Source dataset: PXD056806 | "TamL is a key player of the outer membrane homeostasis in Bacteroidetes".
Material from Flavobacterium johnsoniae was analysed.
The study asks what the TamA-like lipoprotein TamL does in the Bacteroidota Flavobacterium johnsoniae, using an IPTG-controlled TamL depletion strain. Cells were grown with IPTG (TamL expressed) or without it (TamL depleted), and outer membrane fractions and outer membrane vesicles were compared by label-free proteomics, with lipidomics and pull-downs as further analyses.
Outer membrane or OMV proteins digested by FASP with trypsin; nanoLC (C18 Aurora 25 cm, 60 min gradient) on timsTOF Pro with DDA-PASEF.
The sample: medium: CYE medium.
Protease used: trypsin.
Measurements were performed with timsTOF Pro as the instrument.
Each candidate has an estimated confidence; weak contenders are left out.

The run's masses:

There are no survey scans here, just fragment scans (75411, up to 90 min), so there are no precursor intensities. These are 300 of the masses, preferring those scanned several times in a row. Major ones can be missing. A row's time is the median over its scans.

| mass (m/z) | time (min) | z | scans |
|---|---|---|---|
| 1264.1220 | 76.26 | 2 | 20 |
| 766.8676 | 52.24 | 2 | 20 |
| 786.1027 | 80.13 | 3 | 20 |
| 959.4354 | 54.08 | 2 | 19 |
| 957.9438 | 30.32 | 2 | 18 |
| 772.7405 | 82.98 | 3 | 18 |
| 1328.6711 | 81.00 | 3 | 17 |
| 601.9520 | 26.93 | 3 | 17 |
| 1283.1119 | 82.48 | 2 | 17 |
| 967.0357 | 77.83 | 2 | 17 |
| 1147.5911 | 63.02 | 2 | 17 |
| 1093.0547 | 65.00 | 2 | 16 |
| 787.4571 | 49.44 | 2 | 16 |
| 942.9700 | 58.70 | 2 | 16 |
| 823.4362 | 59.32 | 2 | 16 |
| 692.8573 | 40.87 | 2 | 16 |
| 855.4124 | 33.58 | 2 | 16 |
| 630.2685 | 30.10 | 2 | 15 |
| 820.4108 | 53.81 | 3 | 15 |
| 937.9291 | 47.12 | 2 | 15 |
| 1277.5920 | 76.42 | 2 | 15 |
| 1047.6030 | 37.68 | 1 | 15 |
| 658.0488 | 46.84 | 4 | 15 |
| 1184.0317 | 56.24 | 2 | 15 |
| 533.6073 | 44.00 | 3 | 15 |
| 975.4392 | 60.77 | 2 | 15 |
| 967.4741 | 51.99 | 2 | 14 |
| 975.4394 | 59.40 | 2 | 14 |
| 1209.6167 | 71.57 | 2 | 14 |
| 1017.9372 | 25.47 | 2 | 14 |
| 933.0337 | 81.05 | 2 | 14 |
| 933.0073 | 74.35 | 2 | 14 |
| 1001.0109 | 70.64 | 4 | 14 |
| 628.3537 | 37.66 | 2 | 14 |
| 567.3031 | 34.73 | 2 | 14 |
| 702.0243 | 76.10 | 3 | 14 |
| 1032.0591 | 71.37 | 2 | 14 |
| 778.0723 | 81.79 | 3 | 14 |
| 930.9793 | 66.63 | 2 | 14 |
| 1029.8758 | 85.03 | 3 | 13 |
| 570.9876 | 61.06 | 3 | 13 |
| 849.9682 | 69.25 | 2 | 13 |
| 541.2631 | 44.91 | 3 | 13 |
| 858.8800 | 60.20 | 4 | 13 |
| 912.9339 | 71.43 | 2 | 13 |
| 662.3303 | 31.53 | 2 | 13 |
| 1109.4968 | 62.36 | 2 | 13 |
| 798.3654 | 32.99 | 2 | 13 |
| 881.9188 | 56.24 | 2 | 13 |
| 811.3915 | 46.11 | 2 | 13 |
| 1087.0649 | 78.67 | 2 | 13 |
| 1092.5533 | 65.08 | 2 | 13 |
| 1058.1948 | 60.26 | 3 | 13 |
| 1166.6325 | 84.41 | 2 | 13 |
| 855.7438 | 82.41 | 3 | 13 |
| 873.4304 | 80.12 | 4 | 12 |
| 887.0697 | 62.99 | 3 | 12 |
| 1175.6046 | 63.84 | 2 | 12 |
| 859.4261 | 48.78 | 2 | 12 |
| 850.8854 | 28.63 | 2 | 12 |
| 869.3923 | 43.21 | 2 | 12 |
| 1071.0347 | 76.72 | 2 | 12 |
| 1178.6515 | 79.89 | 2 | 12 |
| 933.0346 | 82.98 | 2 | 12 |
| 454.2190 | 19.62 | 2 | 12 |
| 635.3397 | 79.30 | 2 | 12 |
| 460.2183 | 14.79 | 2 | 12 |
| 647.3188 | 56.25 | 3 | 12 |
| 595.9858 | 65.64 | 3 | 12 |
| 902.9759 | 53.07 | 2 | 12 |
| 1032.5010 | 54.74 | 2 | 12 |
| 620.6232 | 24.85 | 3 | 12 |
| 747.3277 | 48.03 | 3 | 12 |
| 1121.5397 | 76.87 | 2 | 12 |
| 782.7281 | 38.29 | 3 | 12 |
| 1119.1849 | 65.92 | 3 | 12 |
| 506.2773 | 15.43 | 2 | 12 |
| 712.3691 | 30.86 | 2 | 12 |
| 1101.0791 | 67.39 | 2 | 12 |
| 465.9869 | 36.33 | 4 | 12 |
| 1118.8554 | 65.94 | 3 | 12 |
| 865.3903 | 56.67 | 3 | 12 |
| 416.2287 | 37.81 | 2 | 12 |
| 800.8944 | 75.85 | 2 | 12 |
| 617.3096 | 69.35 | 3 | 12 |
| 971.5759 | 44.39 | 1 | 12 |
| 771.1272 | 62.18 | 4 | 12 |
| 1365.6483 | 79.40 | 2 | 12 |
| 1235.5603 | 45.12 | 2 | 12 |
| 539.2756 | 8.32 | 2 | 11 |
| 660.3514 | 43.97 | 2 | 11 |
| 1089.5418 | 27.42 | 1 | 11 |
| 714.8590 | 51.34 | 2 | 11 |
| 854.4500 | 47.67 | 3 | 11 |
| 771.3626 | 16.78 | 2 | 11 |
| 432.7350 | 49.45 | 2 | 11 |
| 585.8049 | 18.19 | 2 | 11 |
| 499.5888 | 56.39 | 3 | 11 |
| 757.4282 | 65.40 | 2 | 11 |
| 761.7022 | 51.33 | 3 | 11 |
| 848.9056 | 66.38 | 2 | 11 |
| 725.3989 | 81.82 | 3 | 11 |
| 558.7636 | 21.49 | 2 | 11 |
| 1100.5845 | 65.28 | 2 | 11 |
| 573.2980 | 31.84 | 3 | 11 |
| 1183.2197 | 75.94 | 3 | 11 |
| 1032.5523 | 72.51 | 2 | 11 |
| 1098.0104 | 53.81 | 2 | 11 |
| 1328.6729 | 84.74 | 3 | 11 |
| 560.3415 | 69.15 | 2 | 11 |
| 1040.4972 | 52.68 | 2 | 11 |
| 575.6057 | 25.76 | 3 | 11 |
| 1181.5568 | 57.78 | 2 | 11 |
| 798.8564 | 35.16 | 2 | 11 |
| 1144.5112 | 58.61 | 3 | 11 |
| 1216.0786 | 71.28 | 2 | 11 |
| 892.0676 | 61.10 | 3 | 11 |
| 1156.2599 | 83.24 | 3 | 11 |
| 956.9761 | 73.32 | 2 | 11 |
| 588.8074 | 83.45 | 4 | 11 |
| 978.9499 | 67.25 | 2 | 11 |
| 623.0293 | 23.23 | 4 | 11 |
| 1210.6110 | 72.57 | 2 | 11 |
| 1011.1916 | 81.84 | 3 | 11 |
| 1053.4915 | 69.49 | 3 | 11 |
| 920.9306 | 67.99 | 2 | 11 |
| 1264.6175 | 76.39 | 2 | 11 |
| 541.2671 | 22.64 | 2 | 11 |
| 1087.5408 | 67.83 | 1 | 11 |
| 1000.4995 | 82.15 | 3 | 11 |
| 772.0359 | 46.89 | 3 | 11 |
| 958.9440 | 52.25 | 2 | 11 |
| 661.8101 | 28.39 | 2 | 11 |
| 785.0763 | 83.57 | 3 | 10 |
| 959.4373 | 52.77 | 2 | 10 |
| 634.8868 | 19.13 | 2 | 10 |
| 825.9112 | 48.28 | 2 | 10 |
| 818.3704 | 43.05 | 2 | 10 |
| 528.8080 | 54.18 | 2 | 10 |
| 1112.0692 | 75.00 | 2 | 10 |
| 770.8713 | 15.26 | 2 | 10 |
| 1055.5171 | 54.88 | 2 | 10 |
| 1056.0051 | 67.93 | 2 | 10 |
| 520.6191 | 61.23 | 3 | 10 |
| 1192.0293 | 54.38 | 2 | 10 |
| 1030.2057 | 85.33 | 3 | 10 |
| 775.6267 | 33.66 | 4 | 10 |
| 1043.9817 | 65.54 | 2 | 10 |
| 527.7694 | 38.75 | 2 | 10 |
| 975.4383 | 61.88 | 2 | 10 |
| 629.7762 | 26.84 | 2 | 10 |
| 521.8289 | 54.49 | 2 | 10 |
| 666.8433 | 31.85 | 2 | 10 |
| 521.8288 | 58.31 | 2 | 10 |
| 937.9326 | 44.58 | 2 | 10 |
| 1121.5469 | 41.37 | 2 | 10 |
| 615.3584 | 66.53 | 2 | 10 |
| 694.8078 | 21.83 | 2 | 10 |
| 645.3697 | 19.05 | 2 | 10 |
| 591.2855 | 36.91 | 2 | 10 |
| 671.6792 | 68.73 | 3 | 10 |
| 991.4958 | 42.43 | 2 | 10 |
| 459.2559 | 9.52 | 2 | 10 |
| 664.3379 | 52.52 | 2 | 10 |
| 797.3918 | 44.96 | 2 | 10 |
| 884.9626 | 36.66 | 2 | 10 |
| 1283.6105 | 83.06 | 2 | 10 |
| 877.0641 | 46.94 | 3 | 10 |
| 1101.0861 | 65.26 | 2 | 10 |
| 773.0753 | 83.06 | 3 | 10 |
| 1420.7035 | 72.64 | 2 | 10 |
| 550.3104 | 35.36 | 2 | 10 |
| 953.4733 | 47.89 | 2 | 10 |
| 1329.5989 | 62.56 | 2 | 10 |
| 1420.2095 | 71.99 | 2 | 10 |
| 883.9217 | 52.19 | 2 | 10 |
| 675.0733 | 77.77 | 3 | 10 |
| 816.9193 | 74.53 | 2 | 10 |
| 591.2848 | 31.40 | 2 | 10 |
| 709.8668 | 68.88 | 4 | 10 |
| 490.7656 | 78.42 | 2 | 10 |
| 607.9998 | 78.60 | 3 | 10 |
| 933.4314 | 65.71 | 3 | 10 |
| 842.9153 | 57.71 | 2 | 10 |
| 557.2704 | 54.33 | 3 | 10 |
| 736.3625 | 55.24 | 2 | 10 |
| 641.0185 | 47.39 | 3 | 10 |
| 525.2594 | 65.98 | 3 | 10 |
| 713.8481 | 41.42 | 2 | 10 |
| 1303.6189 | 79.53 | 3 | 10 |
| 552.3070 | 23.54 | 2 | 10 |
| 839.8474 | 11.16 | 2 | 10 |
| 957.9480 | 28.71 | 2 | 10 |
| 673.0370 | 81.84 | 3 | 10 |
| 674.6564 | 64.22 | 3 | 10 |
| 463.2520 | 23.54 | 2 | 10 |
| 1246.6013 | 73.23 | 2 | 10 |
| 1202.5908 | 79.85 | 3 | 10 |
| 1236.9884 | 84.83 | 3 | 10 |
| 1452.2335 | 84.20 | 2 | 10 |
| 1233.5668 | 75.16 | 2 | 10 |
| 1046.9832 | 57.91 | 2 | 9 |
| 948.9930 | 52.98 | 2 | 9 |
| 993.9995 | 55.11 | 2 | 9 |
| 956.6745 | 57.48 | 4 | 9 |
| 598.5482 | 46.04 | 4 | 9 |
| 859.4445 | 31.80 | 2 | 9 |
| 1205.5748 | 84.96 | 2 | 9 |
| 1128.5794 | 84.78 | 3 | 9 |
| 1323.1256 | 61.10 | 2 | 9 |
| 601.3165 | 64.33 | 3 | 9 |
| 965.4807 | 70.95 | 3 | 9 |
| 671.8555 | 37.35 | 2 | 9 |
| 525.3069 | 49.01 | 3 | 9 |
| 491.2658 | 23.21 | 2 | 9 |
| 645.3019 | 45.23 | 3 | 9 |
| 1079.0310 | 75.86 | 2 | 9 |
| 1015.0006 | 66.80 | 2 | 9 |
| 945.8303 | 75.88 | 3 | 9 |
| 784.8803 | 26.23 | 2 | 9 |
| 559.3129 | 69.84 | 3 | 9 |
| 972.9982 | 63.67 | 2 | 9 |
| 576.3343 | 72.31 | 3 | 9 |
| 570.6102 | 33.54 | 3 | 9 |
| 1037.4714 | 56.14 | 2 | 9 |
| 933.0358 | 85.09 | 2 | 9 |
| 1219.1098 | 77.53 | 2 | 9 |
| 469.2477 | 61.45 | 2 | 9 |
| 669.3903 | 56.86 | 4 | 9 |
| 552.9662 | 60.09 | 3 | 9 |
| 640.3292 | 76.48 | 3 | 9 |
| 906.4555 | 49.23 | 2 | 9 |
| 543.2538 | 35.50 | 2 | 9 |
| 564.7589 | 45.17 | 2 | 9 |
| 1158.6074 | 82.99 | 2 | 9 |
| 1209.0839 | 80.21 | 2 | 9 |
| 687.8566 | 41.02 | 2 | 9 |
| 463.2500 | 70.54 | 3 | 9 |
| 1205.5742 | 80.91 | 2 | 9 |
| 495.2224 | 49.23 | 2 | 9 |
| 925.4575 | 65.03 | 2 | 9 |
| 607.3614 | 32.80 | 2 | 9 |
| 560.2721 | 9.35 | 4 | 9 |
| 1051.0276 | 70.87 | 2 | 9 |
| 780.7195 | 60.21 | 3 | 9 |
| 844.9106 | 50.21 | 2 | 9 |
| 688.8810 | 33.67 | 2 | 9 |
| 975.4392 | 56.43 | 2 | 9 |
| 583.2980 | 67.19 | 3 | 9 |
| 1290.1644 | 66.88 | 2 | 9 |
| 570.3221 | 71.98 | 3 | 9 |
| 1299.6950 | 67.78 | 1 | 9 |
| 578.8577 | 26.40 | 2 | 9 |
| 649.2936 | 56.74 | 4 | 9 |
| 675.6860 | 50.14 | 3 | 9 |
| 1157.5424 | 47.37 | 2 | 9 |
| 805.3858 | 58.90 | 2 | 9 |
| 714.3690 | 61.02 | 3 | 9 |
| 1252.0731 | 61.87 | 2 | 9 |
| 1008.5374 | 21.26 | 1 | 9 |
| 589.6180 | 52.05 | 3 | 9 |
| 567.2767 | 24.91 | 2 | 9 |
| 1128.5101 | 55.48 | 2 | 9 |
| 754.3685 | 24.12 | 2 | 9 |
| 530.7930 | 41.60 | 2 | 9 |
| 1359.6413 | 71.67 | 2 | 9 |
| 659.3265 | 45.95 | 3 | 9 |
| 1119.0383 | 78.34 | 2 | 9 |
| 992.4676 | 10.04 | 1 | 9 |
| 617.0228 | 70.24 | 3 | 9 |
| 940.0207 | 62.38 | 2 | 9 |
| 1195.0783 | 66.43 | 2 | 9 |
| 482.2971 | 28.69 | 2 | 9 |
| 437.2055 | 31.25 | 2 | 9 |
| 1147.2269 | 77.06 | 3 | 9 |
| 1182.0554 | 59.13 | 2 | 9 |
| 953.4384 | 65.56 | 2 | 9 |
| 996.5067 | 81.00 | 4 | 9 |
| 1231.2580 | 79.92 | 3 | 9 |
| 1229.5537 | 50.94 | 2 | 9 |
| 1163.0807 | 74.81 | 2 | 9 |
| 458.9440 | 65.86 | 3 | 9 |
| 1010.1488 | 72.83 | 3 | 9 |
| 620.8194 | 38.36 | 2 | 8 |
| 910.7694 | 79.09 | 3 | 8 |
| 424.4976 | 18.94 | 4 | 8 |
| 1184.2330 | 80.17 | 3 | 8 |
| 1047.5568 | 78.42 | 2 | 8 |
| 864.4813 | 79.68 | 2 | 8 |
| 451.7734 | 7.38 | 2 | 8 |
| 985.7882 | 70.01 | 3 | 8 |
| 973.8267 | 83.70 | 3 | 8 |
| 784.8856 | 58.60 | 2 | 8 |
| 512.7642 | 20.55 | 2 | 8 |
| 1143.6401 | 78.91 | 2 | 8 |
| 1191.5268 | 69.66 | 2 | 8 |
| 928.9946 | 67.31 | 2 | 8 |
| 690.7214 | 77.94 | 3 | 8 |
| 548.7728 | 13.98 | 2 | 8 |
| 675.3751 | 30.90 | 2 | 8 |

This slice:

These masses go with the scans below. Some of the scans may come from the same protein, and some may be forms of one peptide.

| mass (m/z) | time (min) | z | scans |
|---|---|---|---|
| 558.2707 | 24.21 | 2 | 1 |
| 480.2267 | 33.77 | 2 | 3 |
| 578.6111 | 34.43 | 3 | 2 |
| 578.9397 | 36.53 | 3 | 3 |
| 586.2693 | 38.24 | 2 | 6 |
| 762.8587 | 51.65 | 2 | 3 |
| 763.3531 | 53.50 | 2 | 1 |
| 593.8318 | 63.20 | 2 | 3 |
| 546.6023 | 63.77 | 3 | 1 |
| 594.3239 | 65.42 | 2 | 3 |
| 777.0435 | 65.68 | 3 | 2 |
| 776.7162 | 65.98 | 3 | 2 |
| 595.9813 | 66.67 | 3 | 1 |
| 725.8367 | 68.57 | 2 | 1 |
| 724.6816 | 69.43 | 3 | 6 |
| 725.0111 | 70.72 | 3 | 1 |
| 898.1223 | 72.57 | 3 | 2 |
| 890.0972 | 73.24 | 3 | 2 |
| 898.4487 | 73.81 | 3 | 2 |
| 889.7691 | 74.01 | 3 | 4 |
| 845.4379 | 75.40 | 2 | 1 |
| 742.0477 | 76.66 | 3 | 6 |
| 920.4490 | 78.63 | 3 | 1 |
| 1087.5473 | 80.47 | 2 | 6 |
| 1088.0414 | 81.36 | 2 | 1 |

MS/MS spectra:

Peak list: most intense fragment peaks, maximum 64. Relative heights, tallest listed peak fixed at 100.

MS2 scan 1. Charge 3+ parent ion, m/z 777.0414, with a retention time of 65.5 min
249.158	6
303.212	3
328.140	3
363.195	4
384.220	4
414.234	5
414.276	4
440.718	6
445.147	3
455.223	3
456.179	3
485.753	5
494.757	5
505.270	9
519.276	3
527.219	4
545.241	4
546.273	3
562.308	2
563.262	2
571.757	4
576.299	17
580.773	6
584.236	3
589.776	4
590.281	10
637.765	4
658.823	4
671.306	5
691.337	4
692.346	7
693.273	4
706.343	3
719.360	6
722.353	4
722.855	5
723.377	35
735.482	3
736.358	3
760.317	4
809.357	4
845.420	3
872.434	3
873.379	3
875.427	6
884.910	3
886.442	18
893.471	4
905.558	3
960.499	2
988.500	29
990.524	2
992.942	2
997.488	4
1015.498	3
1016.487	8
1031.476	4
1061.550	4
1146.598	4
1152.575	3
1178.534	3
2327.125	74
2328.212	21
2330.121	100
Explained peaks: y(2)+ (303.212), y(4)+ (505.270), y(5)+ (576.299), y(6)+ (723.377), y(7)+ (886.442), y(8)+ (1015.498), y(9)+ (1178.534), y(9)++ (589.776), y(10)++ (671.306), b(4)+ (562.308), b(5)+ (691.337), b(7)+ (875.427), b(8)+ (988.500), b(8)++ (494.757), b(11)++ (722.353), y(6)-NH3+ (706.343), y(8)-H2O+ (997.488), y(9)-H2O++ (580.773), b(8)-H2O++ (485.753), b(11)++ isotope (722.855)
Top hit: RIEYEPSIYYQ(deam)YFASDKR
P(correct): 98%
Protein: Type IX secretion system membrane protein, PorP/SprF family (SAMN05444388_108157, A0A1M5RI41)

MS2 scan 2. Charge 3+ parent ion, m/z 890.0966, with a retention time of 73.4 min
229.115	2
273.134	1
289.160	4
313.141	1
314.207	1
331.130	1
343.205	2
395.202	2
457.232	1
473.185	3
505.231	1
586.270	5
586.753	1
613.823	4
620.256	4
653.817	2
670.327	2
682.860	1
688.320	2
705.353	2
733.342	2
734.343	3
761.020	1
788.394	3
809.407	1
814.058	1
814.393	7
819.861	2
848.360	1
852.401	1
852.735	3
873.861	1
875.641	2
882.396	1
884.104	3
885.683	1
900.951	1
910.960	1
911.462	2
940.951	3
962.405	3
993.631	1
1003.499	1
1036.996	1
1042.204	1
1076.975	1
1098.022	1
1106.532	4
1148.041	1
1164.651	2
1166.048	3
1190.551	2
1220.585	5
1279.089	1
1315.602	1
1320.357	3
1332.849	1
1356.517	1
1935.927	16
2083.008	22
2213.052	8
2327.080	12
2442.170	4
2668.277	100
Explained peaks: y(2)+ (289.160), y(4)+ (505.231), y(7)+ (788.394), y(11)++ (613.823), y(16)++ (910.960), y(17)+ (1935.927), y(18)+ (2083.008), y(19)++ (1106.532), y(20)+ (2327.080), y(21)++ (1220.585), y(21)+++ (814.058), y(22)+++ (852.401), b(2)+ (229.115), b(4)+ (457.232), b(5)+ (586.270), b(6)+ (733.342), b(7)+ (848.360), b(8)+ (962.405), b(16)++ (940.951), b(21)++ (1190.551), y(19)-NH3++ (1098.022), a(3)+ (314.207), precursor-H2O+++ (884.104), precursor+ (2668.277), int. DIDE (473.185), y(22)+++ isotope (852.735), y(16)++ isotope (911.462)
Top hit: IDIDEFN(deam)NTIEHPILDPSVTDNR
P(correct): 90%
Alternative assignments: IDIDEFNN(deam)TIEHPILDPSVTDNR (confidence 5%)
Protein: Type IX secretion system membrane protein, PorP/SprF family (SAMN05444388_108157, A0A1M5RI41)

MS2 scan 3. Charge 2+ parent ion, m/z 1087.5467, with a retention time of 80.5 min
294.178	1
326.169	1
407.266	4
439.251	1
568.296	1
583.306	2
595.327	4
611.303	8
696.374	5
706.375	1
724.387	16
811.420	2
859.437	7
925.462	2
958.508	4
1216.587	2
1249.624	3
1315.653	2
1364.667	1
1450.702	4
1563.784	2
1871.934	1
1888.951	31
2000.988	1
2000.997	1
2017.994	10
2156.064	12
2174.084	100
Explained peaks: y(2)+ (294.178), y(3)+ (407.266), y(5)+ (595.327), y(6)+ (696.374), y(7)+ (859.437), y(8)+ (958.508), y(10)+ (1249.624), y(12)+ (1450.702), y(13)+ (1563.784), y(16)+ (1888.951), y(17)+ (2017.994), b(6)+ (611.303), b(7)+ (724.387), b(8)+ (811.420), b(9)+ (925.462), b(11)+ (1216.587), b(12)+ (1315.653), y(16)-NH3+ (1871.934), b(7)-H2O+ (706.375), a(6)+ (583.306), precursor+ (2174.084), int. VEP (326.169), int. PDLL (439.251)
Top hit: GVEPDLLSNYQVYTGMIFK
P(correct): 99%
Protein: Type IX secretion system membrane protein, PorP/SprF family (SAMN05444388_108157, A0A1M5RI41)

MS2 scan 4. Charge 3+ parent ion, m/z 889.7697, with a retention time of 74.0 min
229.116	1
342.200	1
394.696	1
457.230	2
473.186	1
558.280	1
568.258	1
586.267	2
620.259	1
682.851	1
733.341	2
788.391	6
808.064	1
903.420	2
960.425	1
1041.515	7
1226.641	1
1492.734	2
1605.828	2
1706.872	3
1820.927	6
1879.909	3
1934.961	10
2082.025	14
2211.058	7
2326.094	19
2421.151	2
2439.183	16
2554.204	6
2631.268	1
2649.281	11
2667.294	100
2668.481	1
Against scan 2, the neutral mass is about 0.98 Da lighter. Recurring here: that scan's b(2)+, b(4)+, b(5)+, b(6)+ and y(7)+. Shifted by that mass: scan 2's y(17)+ to 1934.961, y(18)+ to 2082.025, y(20)+ to 2326.094.
Explained peaks: y(7)+ (788.391), y(7)++ (394.696), y(8)+ (903.420), y(11)+ (1226.641), y(13)+ (1492.734), y(14)+ (1605.828), y(15)+ (1706.872), y(16)+ (1820.927), y(17)+ (1934.961), y(18)+ (2082.025), y(18)++ (1041.515), y(19)+ (2211.058), y(20)+ (2326.094), y(21)+ (2439.183), y(22)+ (2554.204), b(2)+ (229.116), b(3)+ (342.200), b(4)+ (457.230), b(5)+ (586.267), b(6)+ (733.341), b(16)+ (1879.909), y(21)-H2O+ (2421.151), b(5)-H2O+ (568.258), a(5)+ (558.280), precursor+ (2667.294), int. DIDE (473.186)
Top hit: IDIDEFNNTIEHPILDPSVTDNR
P(correct): 99%
Protein: Type IX secretion system membrane protein, PorP/SprF family (SAMN05444388_108157, A0A1M5RI41)

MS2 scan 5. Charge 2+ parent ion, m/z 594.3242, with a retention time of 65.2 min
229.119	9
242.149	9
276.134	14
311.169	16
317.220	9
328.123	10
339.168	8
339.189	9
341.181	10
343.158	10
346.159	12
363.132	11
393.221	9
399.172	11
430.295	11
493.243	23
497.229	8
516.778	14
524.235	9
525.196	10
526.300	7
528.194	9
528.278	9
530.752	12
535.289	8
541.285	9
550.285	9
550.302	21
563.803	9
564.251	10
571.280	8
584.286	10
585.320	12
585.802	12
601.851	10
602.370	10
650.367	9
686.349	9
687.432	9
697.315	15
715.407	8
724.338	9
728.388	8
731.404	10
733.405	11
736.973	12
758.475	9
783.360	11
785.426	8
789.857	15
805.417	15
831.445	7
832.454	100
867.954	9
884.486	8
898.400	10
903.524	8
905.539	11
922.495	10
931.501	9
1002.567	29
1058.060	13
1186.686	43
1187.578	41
Explained peaks: y(3)+ (317.220), y(5)+ (602.370), y(7)+ (832.454), y(9)+ (1002.567), b(4)-NH3+ (339.168), precursor-H2O++ (585.320)
Top hit: ANGLTQ(deam)WVGIK
P(correct): 99%
Protein: Type IX secretion system membrane protein, PorP/SprF family (SAMN05444388_108157, A0A1M5RI41)

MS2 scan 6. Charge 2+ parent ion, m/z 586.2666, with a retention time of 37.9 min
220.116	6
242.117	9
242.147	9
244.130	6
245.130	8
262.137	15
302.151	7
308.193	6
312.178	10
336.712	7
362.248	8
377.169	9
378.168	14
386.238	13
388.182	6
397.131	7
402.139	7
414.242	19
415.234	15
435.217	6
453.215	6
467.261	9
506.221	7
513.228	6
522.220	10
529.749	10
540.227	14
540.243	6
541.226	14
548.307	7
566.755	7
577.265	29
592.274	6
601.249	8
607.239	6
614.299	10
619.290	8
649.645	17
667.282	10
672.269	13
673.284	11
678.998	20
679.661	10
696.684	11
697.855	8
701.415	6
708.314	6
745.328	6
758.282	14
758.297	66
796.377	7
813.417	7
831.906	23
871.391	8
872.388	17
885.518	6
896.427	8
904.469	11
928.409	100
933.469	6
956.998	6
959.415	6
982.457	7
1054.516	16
Explained peaks: y(2)+ (262.137), y(3)+ (377.169), y(4)+ (540.227), y(6)+ (758.297), y(7)+ (871.391), y(8)+ (928.409), b(3)+ (244.130), b(5)+ (414.242), y(4)-H2O+ (522.220), b(7)-H2O+ (614.299), a(5)+ (386.238), precursor-H2O++ (577.265)
Top hit: SGVGISMYN(deam)DK
P(correct): 99%
Protein: Type IX secretion system membrane protein, PorP/SprF family (SAMN05444388_108157, A0A1M5RI41)

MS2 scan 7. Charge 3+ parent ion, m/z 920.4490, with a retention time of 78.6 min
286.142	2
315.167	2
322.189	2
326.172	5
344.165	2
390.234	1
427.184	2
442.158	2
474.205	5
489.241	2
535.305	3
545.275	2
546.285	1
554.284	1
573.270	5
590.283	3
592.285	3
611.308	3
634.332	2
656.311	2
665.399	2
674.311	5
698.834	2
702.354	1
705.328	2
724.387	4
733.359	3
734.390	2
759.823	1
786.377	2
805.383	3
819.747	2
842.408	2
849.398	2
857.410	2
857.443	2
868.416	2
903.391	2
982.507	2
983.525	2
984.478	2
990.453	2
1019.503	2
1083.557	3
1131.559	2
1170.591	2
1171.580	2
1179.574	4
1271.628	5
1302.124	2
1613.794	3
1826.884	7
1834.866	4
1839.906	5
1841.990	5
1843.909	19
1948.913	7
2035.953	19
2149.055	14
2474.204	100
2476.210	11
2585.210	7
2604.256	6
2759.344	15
Compared with scan 3, this peptide measures about 585.25 Da heavier. Shared peaks include scan 3's b(6)+ and b(7)+. Moved by the same mass: scan 3's y(10)+ to 1834.866 (y(15)+ here), y(12)+ to 2035.953 (y(17)+ here), y(13)+ to 2149.055 (y(18)+ here), y(16)+ to 2474.204 (y(21)+ here).
Explained peaks: y(4)+ (489.241), y(15)+ (1834.866), y(16)+ (1948.913), y(17)+ (2035.953), y(18)+ (2149.055), y(19)++ (1131.559), y(21)+ (2474.204), y(22)++ (1302.124), y(22)+++ (868.416), b(3)+ (286.142), b(6)+ (611.308), b(7)+ (724.387), b(21)++ (1171.580), b(23)+ (2585.210), precursor+ (2759.344), int. LSN (315.167), int. VEP (326.172)
Top hit: GVEPDLLSNYQVYTGMIFKDAENR
P(correct): 90%
Protein: Type IX secretion system membrane protein, PorP/SprF family (SAMN05444388_108157, A0A1M5RI41)

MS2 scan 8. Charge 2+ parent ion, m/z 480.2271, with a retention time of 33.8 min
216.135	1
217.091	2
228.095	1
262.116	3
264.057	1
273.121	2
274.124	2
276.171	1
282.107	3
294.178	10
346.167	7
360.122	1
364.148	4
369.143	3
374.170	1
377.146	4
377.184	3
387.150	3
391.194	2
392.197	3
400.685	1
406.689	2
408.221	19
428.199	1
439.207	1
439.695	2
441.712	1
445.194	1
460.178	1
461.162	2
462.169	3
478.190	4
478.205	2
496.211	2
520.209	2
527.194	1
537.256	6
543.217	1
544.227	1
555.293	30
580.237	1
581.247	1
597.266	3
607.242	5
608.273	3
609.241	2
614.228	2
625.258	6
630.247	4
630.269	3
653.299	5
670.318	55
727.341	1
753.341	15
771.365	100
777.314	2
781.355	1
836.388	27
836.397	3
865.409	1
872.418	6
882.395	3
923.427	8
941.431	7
Explained peaks: y(2)+ (294.178), y(3)+ (408.221), y(4)+ (555.293), y(5)+ (670.318), y(6)+ (771.365), y(7)+ (872.418), y(2)-H2O+ (276.171), y(3)-NH3+ (391.194), y(5)-NH3+ (653.299), y(6)-H2O++ (377.184), y(7)-NH3++ (428.199), b(4)-H2O+ (387.150), int. FN (262.116), int. TDF (364.148), int. DFN (377.146), int. TDFN (478.190)
Top hit: STTDFNFK
P(correct): 99%
Protein: Type IX secretion system membrane protein, PorP/SprF family (SAMN05444388_108157, A0A1M5RI41)

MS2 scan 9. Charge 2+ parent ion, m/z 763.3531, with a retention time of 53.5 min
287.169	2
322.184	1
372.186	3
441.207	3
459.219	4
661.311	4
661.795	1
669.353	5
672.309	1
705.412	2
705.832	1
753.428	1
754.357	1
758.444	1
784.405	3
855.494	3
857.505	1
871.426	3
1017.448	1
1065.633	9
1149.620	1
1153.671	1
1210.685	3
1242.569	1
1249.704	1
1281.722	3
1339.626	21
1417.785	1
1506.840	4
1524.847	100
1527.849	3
Explained peaks: y(2)+ (322.184), y(6)+ (784.405), y(7)+ (871.426), y(10)+ (1242.569), y(11)+ (1339.626), y(12)++ (705.832), y(11)-H2O++ (661.311), y(11)-NH3++ (661.795)
Top hit: DAPQN(deam)QSLYADFR
P(correct): 40%
Alternative assignments: DAPQ(deam)NQSLYADFR (confidence 35%); DAPQNQ(deam)SLYADFR (confidence 20%)
Protein: Type IX secretion system membrane protein, PorP/SprF family (SAMN05444388_108157, A0A1M5RI41)

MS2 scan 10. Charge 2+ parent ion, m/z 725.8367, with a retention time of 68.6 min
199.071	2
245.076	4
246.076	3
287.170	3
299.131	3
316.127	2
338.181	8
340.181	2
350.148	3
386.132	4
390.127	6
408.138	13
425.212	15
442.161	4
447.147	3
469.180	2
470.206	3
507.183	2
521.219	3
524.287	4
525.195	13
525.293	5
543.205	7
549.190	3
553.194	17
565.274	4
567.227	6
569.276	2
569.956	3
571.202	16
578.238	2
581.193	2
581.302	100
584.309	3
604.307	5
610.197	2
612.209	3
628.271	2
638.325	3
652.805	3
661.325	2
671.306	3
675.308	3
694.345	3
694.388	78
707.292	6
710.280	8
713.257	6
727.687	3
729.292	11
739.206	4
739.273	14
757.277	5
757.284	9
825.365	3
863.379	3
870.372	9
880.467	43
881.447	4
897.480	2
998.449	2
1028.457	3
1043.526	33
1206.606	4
Explained peaks: y(2)+ (338.181), y(3)+ (425.212), y(4)+ (524.287), y(5)+ (581.302), y(6)+ (694.388), y(7)+ (880.467), y(8)+ (1043.526), y(9)+ (1206.606), y(10)++ (661.325), b(2)+ (245.076), b(3)+ (408.138), b(4)+ (571.202), b(5)+ (757.284), b(6)+ (870.372), y(10)-NH3++ (652.805), b(3)-H2O+ (390.127), b(4)-H2O+ (553.194), b(5)-H2O+ (739.273), a(4)+ (543.205), int. YW (350.148), int. DYY (442.161)
Top hit: EDYYWIGVSYR
P(correct): 99%
Protein: Type IX secretion system membrane protein, PorP/SprF family (SAMN05444388_108157, A0A1M5RI41)

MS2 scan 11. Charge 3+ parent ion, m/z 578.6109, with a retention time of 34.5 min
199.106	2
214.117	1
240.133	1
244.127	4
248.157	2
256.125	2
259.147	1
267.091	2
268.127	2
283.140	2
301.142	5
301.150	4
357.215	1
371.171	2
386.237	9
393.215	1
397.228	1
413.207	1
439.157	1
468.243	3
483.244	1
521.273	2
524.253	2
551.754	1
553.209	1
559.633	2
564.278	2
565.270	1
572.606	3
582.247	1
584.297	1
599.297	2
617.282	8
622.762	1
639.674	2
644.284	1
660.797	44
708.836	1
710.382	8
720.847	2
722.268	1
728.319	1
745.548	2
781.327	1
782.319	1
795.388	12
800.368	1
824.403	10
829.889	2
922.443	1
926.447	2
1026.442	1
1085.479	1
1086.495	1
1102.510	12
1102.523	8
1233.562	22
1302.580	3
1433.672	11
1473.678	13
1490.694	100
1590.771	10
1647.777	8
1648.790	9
Against scan 6, this peptide measures about 562.29 Da heavier. Shared peaks include that scan's b(3)+. Moved by the same mass: scan 6's y(4)+ to 1102.510 (y(9)+ here), y(7)+ to 1433.672 (y(12)+ here), y(8)+ to 1490.694 (y(13)+ here).
Explained peaks: y(2)+ (248.157), y(4)+ (468.243), y(6)+ (710.382), y(7)++ (413.207), y(9)+ (1102.510), y(9)++ (551.754), y(10)+ (1233.562), y(10)++ (617.282), y(11)++ (660.797), y(12)+ (1433.672), y(13)+ (1490.694), y(14)++ (795.388), b(3)+ (244.127), b(4)+ (301.150), y(3)-H2O+ (393.215), y(5)-H2O+ (564.278), y(9)-NH3+ (1085.479), y(11)-H2O+ (1302.580), y(13)-NH3+ (1473.678), b(4)-H2O+ (283.140), precursor-H2O+++ (572.606), int. GVG (214.117), int. VGIS (357.215)
Top hit: SGVGISMYNDKNGYTK
P(correct): 99%
Protein: Type IX secretion system membrane protein, PorP/SprF family (SAMN05444388_108157, A0A1M5RI41)

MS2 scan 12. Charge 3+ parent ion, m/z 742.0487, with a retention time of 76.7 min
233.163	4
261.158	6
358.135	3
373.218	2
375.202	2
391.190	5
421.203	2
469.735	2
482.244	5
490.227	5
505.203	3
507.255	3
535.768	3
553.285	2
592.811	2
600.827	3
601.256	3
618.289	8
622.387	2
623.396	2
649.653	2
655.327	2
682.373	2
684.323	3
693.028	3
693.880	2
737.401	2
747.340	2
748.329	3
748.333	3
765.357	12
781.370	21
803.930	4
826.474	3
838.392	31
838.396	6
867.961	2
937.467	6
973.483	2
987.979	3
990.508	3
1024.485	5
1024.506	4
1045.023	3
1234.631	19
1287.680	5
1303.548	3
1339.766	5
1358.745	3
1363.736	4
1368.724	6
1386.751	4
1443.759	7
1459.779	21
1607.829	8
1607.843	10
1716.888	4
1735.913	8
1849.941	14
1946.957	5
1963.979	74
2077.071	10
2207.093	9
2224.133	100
Explained peaks: y(4)+ (482.244), y(5)+ (553.285), y(6)+ (684.323), y(7)+ (781.370), y(7)++ (391.190), y(8)+ (838.396), y(9)+ (937.467), y(10)+ (1024.506), y(12)+ (1234.631), y(14)+ (1459.779), y(15)++ (803.930), y(16)++ (867.961), y(17)+ (1849.941), y(18)+ (1963.979), y(19)+ (2077.071), y(19)+++ (693.028), b(2)+ (261.158), b(3)+ (375.202), b(4)+ (490.227), b(5)+ (618.289), b(6)+ (765.357), b(8)+ (990.508), b(10)++ (600.827), b(11)+ (1287.680), b(12)+ (1386.751), b(12)++ (693.880), b(13)+ (1443.759), b(18)+ (1946.957), y(16)-H2O+ (1716.888), b(5)-NH3+ (601.256), b(6)-H2O+ (747.340), b(6)-NH3+ (748.329), b(8)-NH3+ (973.483), b(9)-NH3++ (535.768), b(12)-H2O+ (1368.724), a(2)+ (233.163), a(12)+ (1358.745), precursor+ (2224.133), int. NDQ (358.135), int. NDQF (505.203)
Top hit: FLNDQFPKPLSVGPMAGFMK
P(correct): 99%
Protein: Type IX secretion system membrane protein, PorP/SprF family (SAMN05444388_108157, A0A1M5RI41)

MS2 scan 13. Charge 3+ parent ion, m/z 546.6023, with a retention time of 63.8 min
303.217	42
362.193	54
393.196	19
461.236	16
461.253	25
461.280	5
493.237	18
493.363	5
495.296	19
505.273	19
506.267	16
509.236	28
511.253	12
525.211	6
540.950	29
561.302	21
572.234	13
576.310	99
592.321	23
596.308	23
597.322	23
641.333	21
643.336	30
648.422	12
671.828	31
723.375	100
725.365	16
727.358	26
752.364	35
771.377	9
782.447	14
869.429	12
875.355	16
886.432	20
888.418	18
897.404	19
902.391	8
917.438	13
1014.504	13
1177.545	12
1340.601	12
Compared with scan 1, this peptide measures about 691.32 Da lighter. Recurring here: scan 1's y(2)+, y(4)+, y(5)+, y(6)+ and y(7)+.
Explained peaks: y(2)+ (303.217), y(4)+ (505.273), y(5)+ (576.310), y(6)+ (723.375), y(6)++ (362.193), y(7)+ (886.432), y(8)+ (1014.504), y(9)+ (1177.545), y(10)+ (1340.601), y(11)++ (727.358), b(4)+ (461.236), b(6)+ (752.364), y(7)-NH3+ (869.429), b(7)-H2O+ (897.404)
Top hit: PSIYYQYFASDKR
P(correct): 99%
Protein: Type IX secretion system membrane protein, PorP/SprF family (SAMN05444388_108157, A0A1M5RI41)

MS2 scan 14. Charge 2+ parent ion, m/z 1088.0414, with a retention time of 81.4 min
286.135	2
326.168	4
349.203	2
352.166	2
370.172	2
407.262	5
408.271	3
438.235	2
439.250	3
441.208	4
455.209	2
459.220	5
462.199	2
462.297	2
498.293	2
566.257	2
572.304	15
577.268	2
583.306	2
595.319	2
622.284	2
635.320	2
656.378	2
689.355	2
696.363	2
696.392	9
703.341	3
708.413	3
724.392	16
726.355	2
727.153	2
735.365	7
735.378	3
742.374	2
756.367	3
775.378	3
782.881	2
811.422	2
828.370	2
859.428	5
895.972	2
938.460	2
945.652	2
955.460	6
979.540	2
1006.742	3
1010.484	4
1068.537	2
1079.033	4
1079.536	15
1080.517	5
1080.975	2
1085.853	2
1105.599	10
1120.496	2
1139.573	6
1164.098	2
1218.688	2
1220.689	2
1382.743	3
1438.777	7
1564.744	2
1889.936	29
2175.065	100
Against scan 3, the neutral mass is about 0.99 Da heavier. The peaks in common include that scan's b(7)+, b(8)+, y(3)+, y(5)+, y(6)+ and y(7)+. Shifted by that mass: that scan's y(13)+ to 1564.744, y(16)+ to 1889.936.
Explained peaks: y(3)+ (407.262), y(5)+ (595.319), y(6)+ (696.363), y(7)+ (859.428), y(12)++ (726.355), y(13)+ (1564.744), y(13)++ (782.881), y(16)+ (1889.936), b(3)+ (286.135), b(7)+ (724.392), b(8)+ (811.422), y(9)-H2O+ (1068.537), precursor-H2O++ (1079.033), precursor-NH3++ (1079.536), int. VEP (326.168), int. PDLL (439.250), int. EPDL (455.209)
Top hit: GVEPDLLSN(deam)YQVYTGMIFK
P(correct): 50%
Alternative assignments: GVEPDLLSNYQ(deam)VYTGMIFK (confidence 15%)
Protein: Type IX secretion system membrane protein, PorP/SprF family (SAMN05444388_108157, A0A1M5RI41), if the peptide is right

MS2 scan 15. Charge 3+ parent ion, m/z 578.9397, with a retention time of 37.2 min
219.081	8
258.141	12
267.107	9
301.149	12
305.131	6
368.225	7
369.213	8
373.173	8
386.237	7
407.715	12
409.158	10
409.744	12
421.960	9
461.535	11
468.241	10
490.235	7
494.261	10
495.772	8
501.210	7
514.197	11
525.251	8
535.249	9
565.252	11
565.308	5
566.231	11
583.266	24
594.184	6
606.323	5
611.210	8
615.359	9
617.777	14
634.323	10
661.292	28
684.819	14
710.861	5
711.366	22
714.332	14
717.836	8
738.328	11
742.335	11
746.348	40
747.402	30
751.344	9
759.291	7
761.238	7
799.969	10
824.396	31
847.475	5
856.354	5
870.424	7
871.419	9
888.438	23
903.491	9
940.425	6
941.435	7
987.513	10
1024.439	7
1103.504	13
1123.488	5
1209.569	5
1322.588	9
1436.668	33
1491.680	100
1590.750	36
Relative to scan 11, the neutral mass is about 0.99 Da heavier. Shared peaks include that scan's b(4)+ and y(4)+. Moved by the same mass, divided by the ion's charge: that scan's y(6)+ to 711.366, y(9)+ to 1103.504, y(10)++ to 617.777, y(11)++ to 661.292, y(13)+ to 1491.680.
Explained peaks: y(4)+ (468.241), y(5)+ (583.266), y(6)+ (711.366), y(8)+ (940.425), y(9)+ (1103.504), y(10)++ (617.777), y(11)++ (661.292), y(12)++ (717.836), y(13)+ (1491.680), y(13)++ (746.348), y(14)+ (1590.750), y(15)++ (824.396), b(4)+ (301.149), b(10)+ (1024.439), y(5)-H2O+ (565.252), int. SM (219.081), int. MYN (409.158), y(8)+ isotope (941.435)
Top hit: SGVGISMYNDKN(deam)GYTK
P(correct): 98%
Protein: Type IX secretion system membrane protein, PorP/SprF family (SAMN05444388_108157, A0A1M5RI41)

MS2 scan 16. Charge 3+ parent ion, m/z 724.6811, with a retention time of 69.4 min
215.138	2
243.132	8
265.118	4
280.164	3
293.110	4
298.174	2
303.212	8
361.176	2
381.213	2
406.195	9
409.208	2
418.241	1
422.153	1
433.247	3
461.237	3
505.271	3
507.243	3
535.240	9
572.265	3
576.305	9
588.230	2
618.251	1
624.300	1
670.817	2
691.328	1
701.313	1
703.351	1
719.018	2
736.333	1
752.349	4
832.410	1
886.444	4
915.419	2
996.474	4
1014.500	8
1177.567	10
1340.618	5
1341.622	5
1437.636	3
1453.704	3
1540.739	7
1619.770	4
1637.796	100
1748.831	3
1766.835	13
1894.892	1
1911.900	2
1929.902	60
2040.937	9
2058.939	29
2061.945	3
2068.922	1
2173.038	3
Against scan 13, this peptide measures about 534.24 Da heavier. The peaks in common include that scan's y(2)+, y(4)+, y(5)+, y(7)+, y(8)+, y(9)+ and y(10)+.
Explained peaks: y(2)+ (303.212), y(3)+ (418.241), y(4)+ (505.271), y(5)+ (576.305), y(7)+ (886.444), y(8)+ (1014.500), y(9)+ (1177.567), y(10)+ (1340.618), y(10)++ (670.817), y(11)+ (1453.704), y(12)+ (1540.739), y(13)+ (1637.796), y(14)+ (1766.835), y(15)+ (1929.902), y(16)+ (2058.939), b(2)+ (243.132), b(3)+ (406.195), b(4)+ (535.240), b(7)+ (832.410), y(8)-H2O+ (996.474), y(13)-H2O+ (1619.770), y(14)-H2O+ (1748.831), y(15)-H2O+ (1911.900), y(16)-H2O+ (2040.937), b(6)-H2O+ (701.313), a(2)+ (215.138), a(4)+ (507.243), int. PSI-H2O (280.164), int. PSI (298.174), int. EYE (422.153), int. PSIY (461.237), int. YYQY (618.251), int. PSIYY (624.300), y(10)+ isotope (1341.622)
Top hit: IEYEPSIYYQYFASDKR
P(correct): 99%
Protein: Type IX secretion system membrane protein, PorP/SprF family (SAMN05444388_108157, A0A1M5RI41)

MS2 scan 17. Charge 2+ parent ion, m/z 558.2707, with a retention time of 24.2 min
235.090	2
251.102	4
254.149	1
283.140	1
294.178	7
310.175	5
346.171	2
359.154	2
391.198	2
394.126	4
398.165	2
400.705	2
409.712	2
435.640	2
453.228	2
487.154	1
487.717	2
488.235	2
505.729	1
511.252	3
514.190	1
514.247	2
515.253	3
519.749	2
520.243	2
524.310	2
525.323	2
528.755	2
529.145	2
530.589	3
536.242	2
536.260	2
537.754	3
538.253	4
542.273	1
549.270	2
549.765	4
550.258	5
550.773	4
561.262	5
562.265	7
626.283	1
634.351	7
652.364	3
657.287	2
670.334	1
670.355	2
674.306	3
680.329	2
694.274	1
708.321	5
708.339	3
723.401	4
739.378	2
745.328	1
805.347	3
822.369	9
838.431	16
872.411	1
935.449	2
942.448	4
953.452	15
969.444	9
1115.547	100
Explained peaks: y(2)+ (294.178), y(7)+ (872.411), b(5)+ (561.262), b(6)+ (708.339), b(7)+ (822.369), b(8)+ (969.444), y(3)-NH3+ (391.198), b(7)-NH3+ (805.347), a(6)+ (680.329), precursor-H2O++ (549.270), precursor-NH3++ (549.765), precursor+ (1115.547)
Top hit: RSTTDFNFK
P(correct): 90%
Protein: Type IX secretion system membrane protein, PorP/SprF family (SAMN05444388_108157, A0A1M5RI41)
Looks chimeric with: YDDAQTIYK (2+), giving y(2)+ (310.175), b(3)+ (394.126), y(4)+ (524.310), y(5)+ (652.364), y(6)+ (723.401), y(7)+ (838.431), y(8)+ (953.452)

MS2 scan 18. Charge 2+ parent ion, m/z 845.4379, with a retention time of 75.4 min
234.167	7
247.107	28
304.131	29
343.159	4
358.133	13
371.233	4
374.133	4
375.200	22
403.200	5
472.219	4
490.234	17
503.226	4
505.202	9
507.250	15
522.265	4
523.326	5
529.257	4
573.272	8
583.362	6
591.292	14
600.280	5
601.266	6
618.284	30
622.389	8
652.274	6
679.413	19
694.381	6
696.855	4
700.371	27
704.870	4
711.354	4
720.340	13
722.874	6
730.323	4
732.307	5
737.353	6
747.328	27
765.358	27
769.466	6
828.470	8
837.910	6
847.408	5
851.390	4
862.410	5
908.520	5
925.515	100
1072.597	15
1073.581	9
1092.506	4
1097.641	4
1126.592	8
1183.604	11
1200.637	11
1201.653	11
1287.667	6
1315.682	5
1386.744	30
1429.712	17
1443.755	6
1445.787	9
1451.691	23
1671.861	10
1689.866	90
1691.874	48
Relative to scan 12, this peptide measures about 534.26 Da lighter. The peaks in common include scan 12's b(3)+, b(4)+, b(5)+, b(6)+, b(11)+, b(12)+ and b(13)+. Moved by the same mass: scan 12's y(7)+ to 247.107 (y(2)+ here), y(8)+ to 304.131 (y(3)+ here), y(9)+ to 403.200 (y(4)+ here), y(12)+ to 700.371 (y(7)+ here), y(14)+ to 925.515 (y(9)+ here).
Explained peaks: y(2)+ (247.107), y(3)+ (304.131), y(4)+ (403.200), y(7)+ (700.371), y(8)+ (828.470), y(9)+ (925.515), y(10)+ (1072.597), y(12)+ (1315.682), y(13)+ (1429.712), b(3)+ (375.200), b(4)+ (490.234), b(5)+ (618.284), b(6)+ (765.358), b(7)+ (862.410), b(10)+ (1200.637), b(11)+ (1287.667), b(12)+ (1386.744), b(13)+ (1443.755), b(4)-H2O+ (472.219), b(5)-H2O+ (600.280), b(5)-NH3+ (601.266), b(10)-NH3+ (1183.604), precursor+ (1689.866), int. LND (343.159), int. NDQ (358.133), int. NDQF (505.202), int. PKPLS (523.326), int. PKPLSV (622.389)
Top hit: FLNDQFPKPLSVGPM
P(correct): 99%
Protein: Type IX secretion system membrane protein, PorP/SprF family (SAMN05444388_108157, A0A1M5RI41)

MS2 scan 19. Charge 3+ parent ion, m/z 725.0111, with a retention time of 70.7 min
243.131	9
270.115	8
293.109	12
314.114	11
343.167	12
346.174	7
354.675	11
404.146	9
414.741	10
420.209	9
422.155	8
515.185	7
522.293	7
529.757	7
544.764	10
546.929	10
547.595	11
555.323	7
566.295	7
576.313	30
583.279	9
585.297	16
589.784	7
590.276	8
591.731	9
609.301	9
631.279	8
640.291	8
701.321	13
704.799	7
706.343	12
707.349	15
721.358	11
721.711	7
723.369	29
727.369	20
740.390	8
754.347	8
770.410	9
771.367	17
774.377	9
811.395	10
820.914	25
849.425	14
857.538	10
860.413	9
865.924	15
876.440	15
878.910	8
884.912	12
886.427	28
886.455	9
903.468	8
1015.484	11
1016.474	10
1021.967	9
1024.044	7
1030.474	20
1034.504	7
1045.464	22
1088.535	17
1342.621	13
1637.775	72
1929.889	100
Against scan 16, this peptide measures about 0.99 Da heavier. Recurring here: that scan's b(2)+, y(5)+ and y(7)+. Shifted by that mass: that scan's y(8)+ to 1015.484.
Explained peaks: y(5)+ (576.313), y(6)+ (723.369), y(7)+ (886.455), y(8)+ (1015.484), y(9)++ (589.784), y(12)++ (771.367), y(16)++ (1030.474), b(2)+ (243.131), y(6)-NH3+ (706.343), y(13)-NH3++ (811.395), y(16)-NH3++ (1021.967), b(6)-H2O+ (701.321)
Top hit: IEYEPSIYYQ(deam)YFASDKR
P(correct): 98%
Protein: Type IX secretion system membrane protein, PorP/SprF family (SAMN05444388_108157, A0A1M5RI41)

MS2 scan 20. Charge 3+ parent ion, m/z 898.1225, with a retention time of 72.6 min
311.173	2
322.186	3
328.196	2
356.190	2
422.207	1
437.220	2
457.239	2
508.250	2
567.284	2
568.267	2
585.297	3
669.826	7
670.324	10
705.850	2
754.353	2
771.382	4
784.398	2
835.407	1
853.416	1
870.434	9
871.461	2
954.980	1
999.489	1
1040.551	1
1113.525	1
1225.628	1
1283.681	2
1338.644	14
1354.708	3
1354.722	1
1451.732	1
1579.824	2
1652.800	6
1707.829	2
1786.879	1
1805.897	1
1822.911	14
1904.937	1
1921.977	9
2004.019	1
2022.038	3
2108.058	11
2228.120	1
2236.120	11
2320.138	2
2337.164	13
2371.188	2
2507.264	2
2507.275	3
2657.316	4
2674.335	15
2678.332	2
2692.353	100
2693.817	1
Explained peaks: y(2)+ (322.186), y(3)+ (437.220), y(4)+ (508.250), y(6)+ (784.398), y(8)+ (999.489), y(9)+ (1113.525), y(11)+ (1338.644), y(11)++ (669.826), y(14)+ (1652.800), y(16)+ (1822.911), y(17)+ (1921.977), y(18)+ (2108.058), y(19)+ (2236.120), y(20)+ (2337.164), y(21)++ (1225.628), y(22)+ (2507.264), b(4)+ (356.190), b(5)+ (457.239), b(6)+ (585.297), b(7)+ (771.382), b(10)+ (1040.551), b(12)+ (1283.681), b(13)+ (1354.708), b(15)+ (1579.824), b(18)++ (954.980), b(19)+ (2022.038), b(22)+ (2371.188), y(16)-NH3+ (1805.897), y(17)-NH3+ (1904.937), y(20)-NH3+ (2320.138), b(6)-H2O+ (567.284), b(6)-NH3+ (568.267), b(7)-NH3+ (754.353), b(8)-NH3+ (853.416), b(19)-H2O+ (2004.019), a(4)+ (328.196), precursor+ (2692.353), y(11)++ isotope (670.324)
Top hit: ANGLTQWVGIKDAPQNQSLYADFR
P(correct): 99%
Protein: Type IX secretion system membrane protein, PorP/SprF family (SAMN05444388_108157, A0A1M5RI41)

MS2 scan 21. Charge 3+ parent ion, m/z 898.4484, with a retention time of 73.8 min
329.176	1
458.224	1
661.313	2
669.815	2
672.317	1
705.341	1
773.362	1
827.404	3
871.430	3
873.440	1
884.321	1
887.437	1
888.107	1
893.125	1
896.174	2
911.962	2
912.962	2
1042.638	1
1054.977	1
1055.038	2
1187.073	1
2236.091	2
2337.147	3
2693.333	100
Against scan 20, this peptide measures about 0.98 Da heavier. The peaks in common include that scan's y(11)++, y(19)+ and y(20)+. Moved by the same mass: scan 20's b(5)+ to 458.224.
Explained peaks: y(11)++ (669.815), y(12)++ (705.341), y(19)+ (2236.091), y(20)+ (2337.147), b(5)+ (458.224), b(8)+ (871.430), b(17)++ (911.962), y(11)-NH3++ (661.313), precursor+ (2693.333)
Top hit: AN(deam)GLTQWVGIKDAPQNQSLYADFR
P(correct): 85%
Protein: Type IX secretion system membrane protein, PorP/SprF family (SAMN05444388_108157, A0A1M5RI41)

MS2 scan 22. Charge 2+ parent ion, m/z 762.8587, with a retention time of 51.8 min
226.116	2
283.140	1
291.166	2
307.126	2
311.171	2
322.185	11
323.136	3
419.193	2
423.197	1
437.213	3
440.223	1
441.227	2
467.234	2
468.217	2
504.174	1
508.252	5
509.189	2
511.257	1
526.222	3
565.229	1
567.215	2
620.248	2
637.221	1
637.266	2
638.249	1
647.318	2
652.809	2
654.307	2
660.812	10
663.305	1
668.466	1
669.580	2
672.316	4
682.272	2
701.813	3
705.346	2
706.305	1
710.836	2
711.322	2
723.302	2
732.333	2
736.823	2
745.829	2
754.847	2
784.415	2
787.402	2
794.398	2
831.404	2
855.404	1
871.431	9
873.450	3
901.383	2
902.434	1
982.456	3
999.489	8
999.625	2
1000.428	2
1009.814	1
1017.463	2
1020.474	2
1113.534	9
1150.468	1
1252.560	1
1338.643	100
Compared with scan 20, the neutral mass is about 1167.64 Da lighter. Recurring here: that scan's y(2)+, y(3)+, y(4)+, y(8)+, y(9)+ and y(11)+.
Explained peaks: y(2)+ (322.185), y(3)+ (437.213), y(4)+ (508.252), y(7)+ (871.431), y(8)+ (999.489), y(9)+ (1113.534), y(11)+ (1338.643), y(12)++ (705.346), b(5)+ (526.222), b(9)+ (1017.463), y(8)-NH3+ (982.456), b(7)-H2O+ (723.302), b(9)-NH3+ (1000.428), int. PQ (226.116), int. PQNQ (468.217)
Top hit: DAPQNQSLYADFR
P(correct): 99%
Protein: Type IX secretion system membrane protein, PorP/SprF family (SAMN05444388_108157, A0A1M5RI41)

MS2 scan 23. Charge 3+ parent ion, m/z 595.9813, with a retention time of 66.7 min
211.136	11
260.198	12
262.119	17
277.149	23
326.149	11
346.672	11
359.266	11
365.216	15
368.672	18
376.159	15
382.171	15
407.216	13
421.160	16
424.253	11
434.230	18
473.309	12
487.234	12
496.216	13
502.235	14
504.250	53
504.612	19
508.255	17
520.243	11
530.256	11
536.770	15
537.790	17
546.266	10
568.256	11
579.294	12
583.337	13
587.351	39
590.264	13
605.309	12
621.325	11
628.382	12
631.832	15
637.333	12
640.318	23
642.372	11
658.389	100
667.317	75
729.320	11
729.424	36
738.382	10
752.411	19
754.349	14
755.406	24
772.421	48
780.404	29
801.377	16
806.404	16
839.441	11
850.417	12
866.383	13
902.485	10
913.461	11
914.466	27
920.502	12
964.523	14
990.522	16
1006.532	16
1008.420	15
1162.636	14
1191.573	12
Explained peaks: y(2)+ (260.198), y(3)+ (359.266), y(4)+ (473.309), y(5)+ (587.351), y(6)+ (658.389), y(9)+ (1006.532), b(5)+ (667.317), b(6)+ (780.404), y(7)-NH3+ (755.406), b(4)-NH3+ (487.234), b(7)-NH3+ (850.417), a(6)+ (752.411)
Top hit: NKNFYISFNANNVLK
P(correct): 50%
Alternative assignments: NKNFYLSFNANNVLK (confidence 50%)
Protein: Type IX secretion system membrane protein, PorP/SprF family (SAMN05444388_108157, A0A1M5RI41)

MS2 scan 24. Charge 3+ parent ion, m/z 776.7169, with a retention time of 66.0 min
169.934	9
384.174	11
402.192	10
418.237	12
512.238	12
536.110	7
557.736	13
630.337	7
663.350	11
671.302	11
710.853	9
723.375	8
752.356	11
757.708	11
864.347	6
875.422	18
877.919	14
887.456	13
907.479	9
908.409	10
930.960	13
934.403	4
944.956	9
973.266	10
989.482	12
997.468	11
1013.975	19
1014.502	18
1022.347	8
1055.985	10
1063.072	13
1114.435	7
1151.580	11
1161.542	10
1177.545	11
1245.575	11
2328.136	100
Relative to scan 1, the neutral mass is about 0.97 Da lighter. Shared peaks include that scan's b(7)+ and y(6)+. Shifted by that mass: that scan's y(8)+ to 1014.502, y(9)+ to 1177.545.
Explained peaks: y(3)+ (418.237), y(6)+ (723.375), y(8)+ (1014.502), y(9)+ (1177.545), b(7)+ (875.422), b(9)+ (1151.580), y(8)-NH3+ (997.468)
Top hit: RIEYEPSIYYQYFASDKR
P(correct): 90%
Protein: Type IX secretion system membrane protein, PorP/SprF family (SAMN05444388_108157, A0A1M5RI41)

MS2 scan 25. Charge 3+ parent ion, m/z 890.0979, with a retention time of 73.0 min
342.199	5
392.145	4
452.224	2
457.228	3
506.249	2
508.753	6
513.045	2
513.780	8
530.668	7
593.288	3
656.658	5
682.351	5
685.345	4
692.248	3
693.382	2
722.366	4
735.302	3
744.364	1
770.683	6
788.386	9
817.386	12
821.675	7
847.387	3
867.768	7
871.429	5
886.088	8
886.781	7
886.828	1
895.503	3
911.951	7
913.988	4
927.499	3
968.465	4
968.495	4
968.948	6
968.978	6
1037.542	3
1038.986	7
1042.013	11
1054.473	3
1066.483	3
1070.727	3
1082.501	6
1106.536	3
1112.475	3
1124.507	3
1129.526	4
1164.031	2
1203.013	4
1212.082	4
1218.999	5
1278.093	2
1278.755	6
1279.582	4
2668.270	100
Same precursor as scan 2 and at about the same time. A modification may sit on another residue here, which would move the fragments between the two sites. The peaks in common include scan 2's b(4)+, y(7)+ and y(19)++.
Explained peaks: y(7)+ (788.386), y(9)++ (508.753), y(12)++ (682.351), y(17)++ (968.465), y(18)++ (1042.013), y(19)++ (1106.536), y(20)++ (1164.031), y(22)++ (1278.093), b(3)+ (342.199), b(4)+ (457.228), b(7)+ (847.387), y(21)-NH3++ (1212.082), precursor+ (2668.270)
Top hit: IDIDEFNN(deam)TIEHPILDPSVTDNR
P(correct): 70%
Alternative assignments: IDIDEFN(deam)NTIEHPILDPSVTDNR (confidence 15%)
Protein: Type IX secretion system membrane protein, PorP/SprF family (SAMN05444388_108157, A0A1M5RI41)

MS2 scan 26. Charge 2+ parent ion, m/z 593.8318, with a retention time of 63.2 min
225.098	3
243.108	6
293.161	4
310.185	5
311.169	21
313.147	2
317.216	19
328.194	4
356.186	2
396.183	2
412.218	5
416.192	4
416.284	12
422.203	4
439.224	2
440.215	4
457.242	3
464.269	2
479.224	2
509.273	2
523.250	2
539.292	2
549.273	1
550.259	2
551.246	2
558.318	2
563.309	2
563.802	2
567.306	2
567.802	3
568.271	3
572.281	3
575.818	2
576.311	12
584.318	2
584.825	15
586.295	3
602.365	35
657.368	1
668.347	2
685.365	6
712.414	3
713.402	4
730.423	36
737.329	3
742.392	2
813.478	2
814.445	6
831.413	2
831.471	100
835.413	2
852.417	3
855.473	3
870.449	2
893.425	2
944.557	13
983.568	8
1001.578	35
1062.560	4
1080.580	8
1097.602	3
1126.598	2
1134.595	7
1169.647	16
Against scan 5, the neutral mass is about 0.98 Da lighter. Recurring here: scan 5's y(3)+ and y(5)+. Moved by the same mass: scan 5's y(7)+ to 831.471, y(9)+ to 1001.578.
Explained peaks: y(3)+ (317.216), y(4)+ (416.284), y(5)+ (602.365), y(6)+ (730.423), y(7)+ (831.471), y(8)+ (944.557), y(9)+ (1001.578), y(10)++ (558.318), b(3)+ (243.108), b(4)+ (356.186), b(5)+ (457.242), b(8)+ (870.449), y(6)-NH3+ (713.402), y(7)-NH3+ (814.445), y(8)-NH3++ (464.269), y(9)-H2O+ (983.568), y(10)-H2O+ (1097.602), b(3)-H2O+ (225.098), b(5)-H2O+ (439.224), b(5)-NH3+ (440.215), b(6)-NH3+ (568.271), a(4)+ (328.194), precursor-H2O++ (584.825), int. TQW (416.192)
Top hit: ANGLTQWVGIK
P(correct): 99%
Protein: Type IX secretion system membrane protein, PorP/SprF family (SAMN05444388_108157, A0A1M5RI41)

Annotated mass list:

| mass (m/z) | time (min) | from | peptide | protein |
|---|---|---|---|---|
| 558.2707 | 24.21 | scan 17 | RSTTDFNFK | Type IX secretion system membrane protein, PorP/SprF family (A0A1M5RI41) |
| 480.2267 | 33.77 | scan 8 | STTDFNFK | Type IX secretion system membrane protein, PorP/SprF family (A0A1M5RI41) |
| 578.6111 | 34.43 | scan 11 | SGVGISMYNDKNGYTK | Type IX secretion system membrane protein, PorP/SprF family (A0A1M5RI41) |
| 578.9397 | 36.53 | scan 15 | SGVGISMYNDKN(deam)GYTK | Type IX secretion system membrane protein, PorP/SprF family (A0A1M5RI41) |
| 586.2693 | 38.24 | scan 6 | SGVGISMYN(deam)DK | Type IX secretion system membrane protein, PorP/SprF family (A0A1M5RI41) |
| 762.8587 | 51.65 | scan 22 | DAPQNQSLYADFR | Type IX secretion system membrane protein, PorP/SprF family (A0A1M5RI41) |
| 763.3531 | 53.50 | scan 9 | DAPQN(deam)QSLYADFR (site uncertain) | Type IX secretion system membrane protein, PorP/SprF family (A0A1M5RI41) |
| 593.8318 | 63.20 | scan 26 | ANGLTQWVGIK | Type IX secretion system membrane protein, PorP/SprF family (A0A1M5RI41) |
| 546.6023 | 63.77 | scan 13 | PSIYYQYFASDKR | Type IX secretion system membrane protein, PorP/SprF family (A0A1M5RI41) |
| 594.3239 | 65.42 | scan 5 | ANGLTQ(deam)WVGIK | Type IX secretion system membrane protein, PorP/SprF family (A0A1M5RI41) |
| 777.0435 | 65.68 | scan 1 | RIEYEPSIYYQ(deam)YFASDKR | Type IX secretion system membrane protein, PorP/SprF family (A0A1M5RI41) |
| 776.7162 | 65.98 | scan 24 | RIEYEPSIYYQYFASDKR | Type IX secretion system membrane protein, PorP/SprF family (A0A1M5RI41) |
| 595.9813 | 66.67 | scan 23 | NKNFYISFNANNVLK (I or L uncertain) | Type IX secretion system membrane protein, PorP/SprF family (A0A1M5RI41) |
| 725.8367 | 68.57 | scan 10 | EDYYWIGVSYR | Type IX secretion system membrane protein, PorP/SprF family (A0A1M5RI41) |
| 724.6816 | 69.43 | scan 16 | IEYEPSIYYQYFASDKR | Type IX secretion system membrane protein, PorP/SprF family (A0A1M5RI41) |
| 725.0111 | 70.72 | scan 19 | IEYEPSIYYQ(deam)YFASDKR | Type IX secretion system membrane protein, PorP/SprF family (A0A1M5RI41) |
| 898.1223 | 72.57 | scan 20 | ANGLTQWVGIKDAPQNQSLYADFR | Type IX secretion system membrane protein, PorP/SprF family (A0A1M5RI41) |
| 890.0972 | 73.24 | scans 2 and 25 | IDIDEFN(deam)NTIEHPILDPSVTDNR (site uncertain) | Type IX secretion system membrane protein, PorP/SprF family (A0A1M5RI41) |
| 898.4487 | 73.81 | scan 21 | AN(deam)GLTQWVGIKDAPQNQSLYADFR | Type IX secretion system membrane protein, PorP/SprF family (A0A1M5RI41) |
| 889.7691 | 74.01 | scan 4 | IDIDEFNNTIEHPILDPSVTDNR | Type IX secretion system membrane protein, PorP/SprF family (A0A1M5RI41) |
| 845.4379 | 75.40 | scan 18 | FLNDQFPKPLSVGPM | Type IX secretion system membrane protein, PorP/SprF family (A0A1M5RI41) |
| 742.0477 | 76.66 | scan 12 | FLNDQFPKPLSVGPMAGFMK | Type IX secretion system membrane protein, PorP/SprF family (A0A1M5RI41) |
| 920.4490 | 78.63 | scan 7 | GVEPDLLSNYQVYTGMIFKDAENR | Type IX secretion system membrane protein, PorP/SprF family (A0A1M5RI41) |
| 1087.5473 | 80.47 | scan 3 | GVEPDLLSNYQVYTGMIFK | Type IX secretion system membrane protein, PorP/SprF family (A0A1M5RI41) |
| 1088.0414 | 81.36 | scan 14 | GVEPDLLSN(deam)YQVYTGMIFK (uncertain) | Type IX secretion system membrane protein, PorP/SprF family (A0A1M5RI41), if the peptide is right |

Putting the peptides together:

- Scans 1, 2, 3, 4, 5, 6, 7, 8, 9, 10, 11, 12, 13, 15, 16, 17, 18, 19, 20, 21, 22, 23, 24, 25 and 26: 17 peptides of Type IX secretion system membrane protein, PorP/SprF family (SAMN05444388_108157, A0A1M5RI41). These scans cover residues 80-103, 108-123, 158-180, 195-209, 217-266 and 274-304 of its 352 residues. Scan 14 may belong here too.